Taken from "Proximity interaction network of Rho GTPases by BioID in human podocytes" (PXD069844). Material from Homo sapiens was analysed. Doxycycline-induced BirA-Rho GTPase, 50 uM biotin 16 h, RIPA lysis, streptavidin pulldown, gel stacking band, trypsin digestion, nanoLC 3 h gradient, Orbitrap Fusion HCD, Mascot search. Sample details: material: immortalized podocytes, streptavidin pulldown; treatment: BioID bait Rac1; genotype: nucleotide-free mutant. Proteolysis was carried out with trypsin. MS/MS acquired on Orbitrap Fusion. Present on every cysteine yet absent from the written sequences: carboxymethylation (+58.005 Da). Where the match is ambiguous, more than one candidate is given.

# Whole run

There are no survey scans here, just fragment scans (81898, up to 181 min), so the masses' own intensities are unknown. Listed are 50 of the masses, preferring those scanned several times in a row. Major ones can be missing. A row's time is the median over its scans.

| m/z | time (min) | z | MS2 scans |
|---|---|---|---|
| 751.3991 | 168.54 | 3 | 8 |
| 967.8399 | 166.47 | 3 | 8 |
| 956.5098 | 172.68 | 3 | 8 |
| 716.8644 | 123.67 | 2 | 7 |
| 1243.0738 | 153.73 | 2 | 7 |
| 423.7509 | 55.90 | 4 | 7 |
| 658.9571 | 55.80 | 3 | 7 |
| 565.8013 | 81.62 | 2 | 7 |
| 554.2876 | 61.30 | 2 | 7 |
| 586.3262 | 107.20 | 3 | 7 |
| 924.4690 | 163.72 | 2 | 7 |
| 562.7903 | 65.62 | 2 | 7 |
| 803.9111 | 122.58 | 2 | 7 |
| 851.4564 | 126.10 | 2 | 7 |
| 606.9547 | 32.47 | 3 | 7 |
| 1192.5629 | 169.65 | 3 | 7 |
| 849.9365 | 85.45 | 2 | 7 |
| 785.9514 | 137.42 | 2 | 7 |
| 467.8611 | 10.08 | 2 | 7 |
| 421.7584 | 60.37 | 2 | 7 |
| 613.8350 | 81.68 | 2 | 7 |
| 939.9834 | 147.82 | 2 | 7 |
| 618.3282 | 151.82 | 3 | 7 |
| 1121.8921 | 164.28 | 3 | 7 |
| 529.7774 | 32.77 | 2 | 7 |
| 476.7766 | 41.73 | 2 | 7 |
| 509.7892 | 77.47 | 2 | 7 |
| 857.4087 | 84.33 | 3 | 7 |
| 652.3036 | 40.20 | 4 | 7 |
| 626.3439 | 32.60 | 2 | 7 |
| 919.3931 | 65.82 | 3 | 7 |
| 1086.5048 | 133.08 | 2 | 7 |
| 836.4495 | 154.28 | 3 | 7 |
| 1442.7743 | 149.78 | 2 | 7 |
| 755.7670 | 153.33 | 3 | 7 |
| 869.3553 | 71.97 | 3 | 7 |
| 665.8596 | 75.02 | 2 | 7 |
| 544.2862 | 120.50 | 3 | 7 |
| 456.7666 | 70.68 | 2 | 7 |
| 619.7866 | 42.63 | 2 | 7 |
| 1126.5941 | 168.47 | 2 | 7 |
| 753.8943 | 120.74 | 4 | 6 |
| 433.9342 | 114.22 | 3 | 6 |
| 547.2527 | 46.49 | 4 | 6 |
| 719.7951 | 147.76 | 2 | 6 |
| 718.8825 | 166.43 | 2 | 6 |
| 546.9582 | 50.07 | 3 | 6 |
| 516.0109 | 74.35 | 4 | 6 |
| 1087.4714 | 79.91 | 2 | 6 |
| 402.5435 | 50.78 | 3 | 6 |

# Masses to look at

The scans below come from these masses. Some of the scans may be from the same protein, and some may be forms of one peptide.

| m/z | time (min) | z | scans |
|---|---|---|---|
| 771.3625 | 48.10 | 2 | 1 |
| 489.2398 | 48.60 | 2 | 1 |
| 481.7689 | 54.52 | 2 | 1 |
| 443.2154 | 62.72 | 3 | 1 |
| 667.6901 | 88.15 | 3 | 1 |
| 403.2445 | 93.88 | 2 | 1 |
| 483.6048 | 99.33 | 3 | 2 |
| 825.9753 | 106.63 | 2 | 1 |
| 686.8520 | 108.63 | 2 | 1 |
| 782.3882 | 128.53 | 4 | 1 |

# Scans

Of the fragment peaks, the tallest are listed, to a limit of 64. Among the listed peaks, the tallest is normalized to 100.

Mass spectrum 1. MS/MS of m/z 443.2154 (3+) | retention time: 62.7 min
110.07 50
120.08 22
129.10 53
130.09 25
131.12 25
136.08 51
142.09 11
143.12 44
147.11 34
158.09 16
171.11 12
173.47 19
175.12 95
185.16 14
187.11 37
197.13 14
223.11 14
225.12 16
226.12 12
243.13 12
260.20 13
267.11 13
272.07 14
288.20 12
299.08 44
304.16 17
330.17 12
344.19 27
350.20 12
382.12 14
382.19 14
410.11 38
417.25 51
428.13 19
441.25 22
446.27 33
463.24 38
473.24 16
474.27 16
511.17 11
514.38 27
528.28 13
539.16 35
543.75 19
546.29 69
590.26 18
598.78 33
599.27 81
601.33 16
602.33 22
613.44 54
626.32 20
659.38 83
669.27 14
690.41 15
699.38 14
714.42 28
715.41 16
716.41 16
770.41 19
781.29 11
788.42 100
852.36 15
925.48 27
Shortlist:
1) LQCHEIELER (very strong, 99%)
Protein: Rho GTPase-activating protein 42 (ARHGAP42, A6NI28)
Peak identities: 788.42 is y6 | 175.12 is y1 | 659.38 is y5 | 599.27 is y9-NH3(2+) | 546.29 is y4 | 417.25 is y3 | 110.07 is Imm-H | 299.08 is CH internal | 410.11 is CHE-H2O internal | 463.24 is y7(2+) | 598.78 is y9-H2O(2+) | 925.48 is y7 | 770.41 is y6-H2O | 543.75 is y8(2+) | 428.13 is CHE internal | 304.16 is y2 | 158.09 is y1-NH3 | 225.12 is b2-NH3 | 669.27 is b5 | 267.11 is HE internal | 528.28 is y4-H2O | 243.13 is EI internal

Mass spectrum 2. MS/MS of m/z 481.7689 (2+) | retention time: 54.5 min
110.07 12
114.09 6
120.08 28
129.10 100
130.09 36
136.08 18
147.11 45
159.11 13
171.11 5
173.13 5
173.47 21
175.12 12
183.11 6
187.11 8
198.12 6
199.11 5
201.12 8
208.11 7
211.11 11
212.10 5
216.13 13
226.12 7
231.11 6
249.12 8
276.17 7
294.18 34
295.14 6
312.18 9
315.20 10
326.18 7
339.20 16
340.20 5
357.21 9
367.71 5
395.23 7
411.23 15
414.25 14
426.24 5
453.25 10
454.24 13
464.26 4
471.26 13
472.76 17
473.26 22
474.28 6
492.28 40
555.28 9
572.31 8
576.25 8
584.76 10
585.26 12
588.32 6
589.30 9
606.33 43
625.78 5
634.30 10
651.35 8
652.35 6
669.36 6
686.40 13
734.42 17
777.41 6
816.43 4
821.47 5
Shortlist:
1) [+27.9949]-ISKNPTFK (strong, 90%)
Protein: Cell growth-regulating nucleolar protein (LYAR, Q9NX58)
Peak identities: 129.10 is y1-H2O | 147.11 is y1 | 606.33 is y5 | 492.28 is y4 | 130.09 is y1-NH3 | 294.18 is y2 | 120.08 is Imm-F | 473.26 is prec-NH3(2+) | 472.76 is prec-H2O(2+) | 734.42 is y6 | 339.20 is b3-H2O | 411.23 is y7(2+) | 216.13 is SK internal | 471.26 is b4 | 211.11 is b2-H2O | 453.25 is b4-H2O | 589.30 is y5-NH3 | 357.21 is b3 | 651.35 is b6-H2O | 249.12 is TF internal | 201.12 is a2 | 395.23 is y3 | 276.17 is y2-H2O | 326.18 is b6-H2O(2+) | 588.32 is y5-H2O | 114.09 is a1 | 198.12 is SK-H2O internal | 231.11 is TF-H2O internal | 474.28 is y4-H2O | 669.36 is b6 | 171.11 is PT-CO internal | 367.71 is y6(2+) | 212.10 is NP internal | 199.11 is PT internal | 816.43 is b7

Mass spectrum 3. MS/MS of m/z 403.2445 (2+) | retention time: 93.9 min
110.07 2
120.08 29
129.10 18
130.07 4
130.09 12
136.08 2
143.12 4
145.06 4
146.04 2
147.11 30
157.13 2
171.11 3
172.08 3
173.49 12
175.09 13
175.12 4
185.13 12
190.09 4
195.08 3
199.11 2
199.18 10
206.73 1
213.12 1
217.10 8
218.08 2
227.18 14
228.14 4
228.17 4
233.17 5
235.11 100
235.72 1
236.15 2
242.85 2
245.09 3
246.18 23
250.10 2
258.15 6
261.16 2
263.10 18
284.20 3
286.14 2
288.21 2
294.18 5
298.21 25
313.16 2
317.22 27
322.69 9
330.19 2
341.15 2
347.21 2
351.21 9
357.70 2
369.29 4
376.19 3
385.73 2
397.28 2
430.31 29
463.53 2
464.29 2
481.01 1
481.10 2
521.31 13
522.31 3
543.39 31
Shortlist:
1) DFIIAVK (very strong, 98%)
Protein: Rho GTPase-activating protein 42 (ARHGAP42, A6NI28)
Peak identities: 235.11 is a2 | 543.39 is y5 | 147.11 is y1 | 120.08 is Imm-F | 430.31 is y4 | 317.22 is y3 | 298.21 is IIA internal | 246.18 is y2 | 263.10 is b2 | 129.10 is y1-H2O | 227.18 is II internal | 185.13 is IA internal | 130.09 is y1-NH3 | 199.18 is II-CO internal | 233.17 is FI-CO internal | 143.12 is AV-CO internal | 228.17 is y2-H2O | 171.11 is AV internal | 245.09 is b2-H2O | 284.20 is IAV internal | 376.19 is b3 | 397.28 is IIAV internal | 261.16 is FI internal | 157.13 is IA-CO internal

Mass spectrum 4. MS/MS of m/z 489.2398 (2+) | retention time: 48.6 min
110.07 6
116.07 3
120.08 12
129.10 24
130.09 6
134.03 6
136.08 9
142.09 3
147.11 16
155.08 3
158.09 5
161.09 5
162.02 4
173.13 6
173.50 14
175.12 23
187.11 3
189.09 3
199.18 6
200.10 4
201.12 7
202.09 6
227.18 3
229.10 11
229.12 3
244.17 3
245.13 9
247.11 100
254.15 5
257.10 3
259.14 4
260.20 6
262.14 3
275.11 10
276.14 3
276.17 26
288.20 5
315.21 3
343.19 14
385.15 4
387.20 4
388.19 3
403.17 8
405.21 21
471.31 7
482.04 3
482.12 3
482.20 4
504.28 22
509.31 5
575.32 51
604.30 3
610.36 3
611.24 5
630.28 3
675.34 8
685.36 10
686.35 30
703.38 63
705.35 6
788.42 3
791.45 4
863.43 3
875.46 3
Shortlist:
1) CIQAVETR (very strong, 99%)
Protein: Rho GTPase-activating protein 42 (ARHGAP42, A6NI28)
Peak identities: 247.11 is a2 | 703.38 is y6 | 575.32 is y5 | 686.35 is y6-NH3 | 276.17 is y2 | 175.12 is y1 | 504.28 is y4 | 405.21 is y3 | 343.19 is y6-H2O(2+) | 685.36 is y6-H2O | 275.11 is b2 | 403.17 is b3 | 134.03 is a1 | 158.09 is y1-NH3 | 385.15 is b3-H2O | 200.10 is QA internal | 387.20 is y3-H2O | 259.14 is y2-NH3 | 257.10 is b2-H2O

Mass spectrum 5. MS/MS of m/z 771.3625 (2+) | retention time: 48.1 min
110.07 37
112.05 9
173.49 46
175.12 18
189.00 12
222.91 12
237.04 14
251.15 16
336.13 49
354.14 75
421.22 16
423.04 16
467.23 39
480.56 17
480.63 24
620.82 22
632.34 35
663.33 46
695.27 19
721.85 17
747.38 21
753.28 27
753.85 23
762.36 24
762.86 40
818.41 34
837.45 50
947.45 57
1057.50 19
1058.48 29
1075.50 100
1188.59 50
Shortlist:
1) ESHLQEADTQIDR (very strong, 99%)
Protein: Rho GTPase-activating protein 42 (ARHGAP42, A6NI28)
Peak identities: 1075.50 is y9 | 354.14 is b3 | 947.45 is y8 | 1188.59 is y10 | 336.13 is b3-H2O | 663.33 is y11(2+) | 762.86 is prec-NH3(2+) | 467.23 is b4 | 110.07 is Imm-H | 632.34 is y5 | 818.41 is y7 | 1058.48 is y9-NH3 | 762.36 is prec-H2O(2+) | 747.38 is y6 | 1057.50 is y9-H2O | 175.12 is y1 | 251.15 is HL internal

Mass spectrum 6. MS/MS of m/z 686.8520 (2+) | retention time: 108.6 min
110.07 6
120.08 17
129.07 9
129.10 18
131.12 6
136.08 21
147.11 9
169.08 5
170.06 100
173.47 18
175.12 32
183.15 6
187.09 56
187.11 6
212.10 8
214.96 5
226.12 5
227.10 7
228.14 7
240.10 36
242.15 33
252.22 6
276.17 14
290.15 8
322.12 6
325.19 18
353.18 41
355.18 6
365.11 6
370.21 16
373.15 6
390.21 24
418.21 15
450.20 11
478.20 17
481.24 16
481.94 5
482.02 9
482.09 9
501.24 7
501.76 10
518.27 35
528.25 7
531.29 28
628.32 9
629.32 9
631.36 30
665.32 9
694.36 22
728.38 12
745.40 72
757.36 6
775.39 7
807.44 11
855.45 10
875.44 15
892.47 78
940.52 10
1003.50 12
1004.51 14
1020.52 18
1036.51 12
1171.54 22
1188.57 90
Shortlist:
1) [-17.0265]-QQLQFNLQNTR (very strong, 99%)
Protein: Rho GTPase-activating protein 42 (ARHGAP42, A6NI28)
Peak identities: 892.47 is y7 | 745.40 is y6 | 353.18 is b3 | 240.10 is b2 | 518.27 is y4 | 242.15 is QL internal | 175.12 is y1 | 631.36 is y5 | 390.21 is y3 | 325.19 is a3 | 1020.52 is y8 | 120.08 is Imm-F | 481.24 is b4 | 370.21 is QLQ internal | 875.44 is y7-NH3 | 276.17 is y2 | 1004.51 is y8-NH3 isotope | 1003.50 is y8-NH3 | 728.38 is y6-NH3 | 501.76 is y8-H2O(2+) | 855.45 is b7 | 628.32 is b5 | 212.10 is a2 | 228.14 is NL internal | 501.24 is y4-NH3

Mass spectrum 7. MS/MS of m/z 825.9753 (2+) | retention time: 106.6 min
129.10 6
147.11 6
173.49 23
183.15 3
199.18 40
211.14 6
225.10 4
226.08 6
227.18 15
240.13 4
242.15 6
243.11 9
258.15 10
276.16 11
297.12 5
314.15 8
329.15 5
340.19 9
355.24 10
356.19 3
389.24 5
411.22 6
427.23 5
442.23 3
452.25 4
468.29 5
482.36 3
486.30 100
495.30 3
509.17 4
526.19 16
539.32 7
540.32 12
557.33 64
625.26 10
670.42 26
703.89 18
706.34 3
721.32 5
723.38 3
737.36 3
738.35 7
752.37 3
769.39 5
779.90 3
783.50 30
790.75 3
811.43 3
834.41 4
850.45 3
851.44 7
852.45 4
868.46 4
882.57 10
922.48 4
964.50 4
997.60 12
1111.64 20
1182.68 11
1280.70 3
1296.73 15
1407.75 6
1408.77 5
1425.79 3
Shortlist:
1) LIQNANDVLIAPLEK (very strong, 99%)
Protein: Rho GTPase-activating protein 42 (ARHGAP42, A6NI28)
Peak identities: 486.30 is y4 | 557.33 is y5 | 199.18 is a2 | 783.50 is y7 | 670.42 is y6 | 1111.64 is y10 | 703.89 is y13-H2O(2+) | 1296.73 is y12 | 227.18 is b2 | 997.60 is y9 | 540.32 is b5 | 276.16 is y2 | 1182.68 is y11 | 355.24 is b3 | 882.57 is y8 | 258.15 is y2-H2O | 340.19 is PLE internal | 243.11 is QN internal | 314.15 is QNA internal | 851.44 is b8-NH3 | 539.32 is y5-H2O | 147.11 is y1 | 1407.75 is y13-NH3 | 411.22 is APLE internal | 242.15 is IQ internal | 211.14 is PL internal | 129.10 is y1-H2O | 389.24 is y3 | 769.39 is b7 | 427.23 is IQNA internal | 329.15 is NDV internal | 468.29 is y4-H2O | 868.46 is b8 | 452.25 is b4-NH3 | 850.45 is b8-H2O | 356.19 is IQN internal | 183.15 is PL-CO internal | 442.23 is NDVL internal

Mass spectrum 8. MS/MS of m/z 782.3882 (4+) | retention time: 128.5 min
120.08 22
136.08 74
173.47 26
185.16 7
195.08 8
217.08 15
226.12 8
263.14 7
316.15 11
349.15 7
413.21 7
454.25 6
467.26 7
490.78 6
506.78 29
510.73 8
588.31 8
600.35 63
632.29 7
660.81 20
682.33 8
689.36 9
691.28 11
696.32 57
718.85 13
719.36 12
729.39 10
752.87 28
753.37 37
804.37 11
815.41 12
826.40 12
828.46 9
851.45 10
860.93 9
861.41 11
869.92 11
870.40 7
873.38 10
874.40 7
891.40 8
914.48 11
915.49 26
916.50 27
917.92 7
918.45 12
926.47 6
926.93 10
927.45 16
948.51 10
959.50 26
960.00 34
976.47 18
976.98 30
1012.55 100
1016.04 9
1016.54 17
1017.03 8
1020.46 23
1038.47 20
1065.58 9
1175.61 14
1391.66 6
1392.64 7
Shortlist:
1) AEHSHELSFPQGAIFSNVYPSVEPGWLK (very strong, 99%)
Protein: Rho GTPase-activating protein 42 (ARHGAP42, A6NI28)
Peak identities: 1012.55 is y9 | 136.08 is Imm-Y | 600.35 is y5 | 696.32 is b13(2+) | 753.37 is b14(2+) isotope | 976.98 is b18(2+) isotope | 506.78 is y9(2+) | 752.87 is b14(2+) | 916.50 is y8 isotope | 915.49 is y8 | 1020.46 is b9-H2O | 120.08 is Imm-F | 660.81 is b12(2+) | 1038.47 is b9 | 976.47 is b18(2+) | 1175.61 is y10 | 826.40 is b15(2+) | 861.41 is b16-NH3(2+) | 869.92 is b16(2+) | 316.15 is SVE internal | 804.37 is b7 | 691.28 is b6 | 729.39 is y6 | 873.38 is b8-H2O | 926.93 is b17(2+) | 828.46 is y7 | 891.40 is b8 | 510.73 is b9-H2O(2+) | 588.31 is y10(2+) | 226.12 is PQ internal | 413.21 is PSVE internal | 263.14 is VY internal | 349.15 is FSN internal | 917.92 is b17-H2O(2+) | 467.26 is PQGAI internal | 632.29 is b11(2+) | 454.25 is PGWL internal | 1391.66 is b13

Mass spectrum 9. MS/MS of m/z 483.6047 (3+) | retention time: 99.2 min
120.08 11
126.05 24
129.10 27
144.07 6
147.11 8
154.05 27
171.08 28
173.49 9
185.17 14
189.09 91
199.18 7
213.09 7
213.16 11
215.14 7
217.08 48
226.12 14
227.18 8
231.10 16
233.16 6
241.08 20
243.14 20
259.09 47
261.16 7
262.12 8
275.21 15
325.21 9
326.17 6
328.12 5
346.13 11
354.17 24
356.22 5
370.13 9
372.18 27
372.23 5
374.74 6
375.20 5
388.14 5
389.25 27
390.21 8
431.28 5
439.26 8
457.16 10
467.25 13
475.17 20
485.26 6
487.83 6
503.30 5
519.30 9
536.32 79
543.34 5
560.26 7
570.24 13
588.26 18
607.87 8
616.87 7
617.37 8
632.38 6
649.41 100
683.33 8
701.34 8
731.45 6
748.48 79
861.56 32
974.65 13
Shortlist:
1) SEEELLVIFNKK (very strong, 99%)
Protein: Cell growth-regulating nucleolar protein (LYAR, Q9NX58)
Peak identities: 649.41 is y5 | 189.09 is a2 | 536.32 is y4 | 748.48 is y6 | 217.08 is b2 | 259.09 is EE internal | 861.56 is y7 | 372.18 is EEL internal | 129.10 is y1-H2O | 389.25 is y3 | 354.17 is EEL-H2O internal | 241.08 is EE-H2O internal | 475.17 is b4 | 588.26 is b5 | 231.10 is EE-CO internal | 275.21 is y2 | 185.17 is LV-CO internal | 570.24 is b5-H2O | 974.65 is y8 | 213.16 is LV internal | 120.08 is Imm-F | 346.13 is b3 | 457.16 is b4-H2O | 325.21 is y5(2+) | 519.30 is y4-NH3 | 370.13 is EEE-H2O internal | 701.34 is b6 | 607.87 is y10-H2O(2+) | 147.11 is y1 | 683.33 is b6-H2O | 262.12 is FN internal | 390.21 is FNK internal | 227.18 is LL internal | 617.37 is y10(2+) isotope | 560.26 is a5 | 261.16 is IF internal | 199.18 is LL-CO internal | 616.87 is y10(2+) | 487.83 is y8(2+) | 632.38 is y5-NH3 | 731.45 is y6-NH3 | 374.74 is y6(2+) | 485.26 is EELL internal | 233.16 is IF-CO internal | 372.23 is y3-NH3 | 503.30 is IFNK internal | 388.14 is EEE internal | 543.34 is y9-H2O(2+) | 328.12 is b3-H2O | 431.28 is y7(2+) | 375.20 is IFN internal | 356.22 is ELL internal

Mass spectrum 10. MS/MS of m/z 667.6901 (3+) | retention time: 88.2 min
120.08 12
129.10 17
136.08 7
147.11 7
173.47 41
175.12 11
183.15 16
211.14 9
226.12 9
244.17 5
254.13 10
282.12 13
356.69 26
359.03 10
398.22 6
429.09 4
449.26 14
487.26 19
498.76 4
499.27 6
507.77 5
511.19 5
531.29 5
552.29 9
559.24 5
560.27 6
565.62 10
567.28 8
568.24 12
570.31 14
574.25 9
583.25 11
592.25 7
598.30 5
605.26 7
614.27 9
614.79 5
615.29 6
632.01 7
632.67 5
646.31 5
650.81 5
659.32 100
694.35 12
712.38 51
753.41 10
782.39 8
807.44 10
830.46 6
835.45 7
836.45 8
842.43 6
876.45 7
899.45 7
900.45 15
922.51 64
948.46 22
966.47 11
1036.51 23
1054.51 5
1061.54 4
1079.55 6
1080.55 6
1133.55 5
Shortlist:
1) IFHTAPDPSIPLPQPQSR (very strong, 99%)
Protein: Rho GTPase-activating protein 42 (ARHGAP42, A6NI28)
Peak identities: 922.51 is y8 | 712.38 is y6 | 356.69 is y6(2+) | 948.46 is b9-H2O | 487.26 is y4 | 570.31 is b5 | 120.08 is Imm-F | 175.12 is y1 | 966.47 is b9 | 552.29 is b5-H2O | 782.39 is b7 | 1080.55 is b10 isotope | 499.27 is b4 | 398.22 is b3 | 1079.55 is b10 | 598.30 is y5-NH3 | 1061.54 is b10-H2O

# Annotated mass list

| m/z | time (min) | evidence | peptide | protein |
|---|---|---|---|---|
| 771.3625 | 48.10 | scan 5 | ESHLQEADTQIDR | ARHGAP42 |
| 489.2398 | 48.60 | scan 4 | CIQAVETR | ARHGAP42 |
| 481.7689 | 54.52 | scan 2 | [+27.9949]-ISKNPTFK | LYAR |
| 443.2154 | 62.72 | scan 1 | LQCHEIELER | ARHGAP42 |
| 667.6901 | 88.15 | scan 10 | IFHTAPDPSIPLPQPQSR | ARHGAP42 |
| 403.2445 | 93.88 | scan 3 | DFIIAVK | ARHGAP42 |
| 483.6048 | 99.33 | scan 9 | SEEELLVIFNKK | LYAR |
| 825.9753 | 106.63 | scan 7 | LIQNANDVLIAPLEK | ARHGAP42 |
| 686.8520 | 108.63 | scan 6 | [-17.0265]-QQLQFNLQNTR | ARHGAP42 |
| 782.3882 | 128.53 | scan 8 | AEHSHELSFPQGAIFSNVYPSVEPGWLK | ARHGAP42 |

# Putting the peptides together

- Scans 1, 3, 4, 5, 6, 7, 8 and 10: 8 peptides of Rho GTPase-activating protein 42 (ARHGAP42, A6NI28). These scans cover residues 22-31, 104-118, 157-169, 226-236, 401-408, 476-482, 571-588 and 829-856 of its 874 residues.
- Scans 2 and 9: 2 peptides of Cell growth-regulating nucleolar protein (LYAR, Q9NX58). These scans cover residues 350-369 of its 379 residues.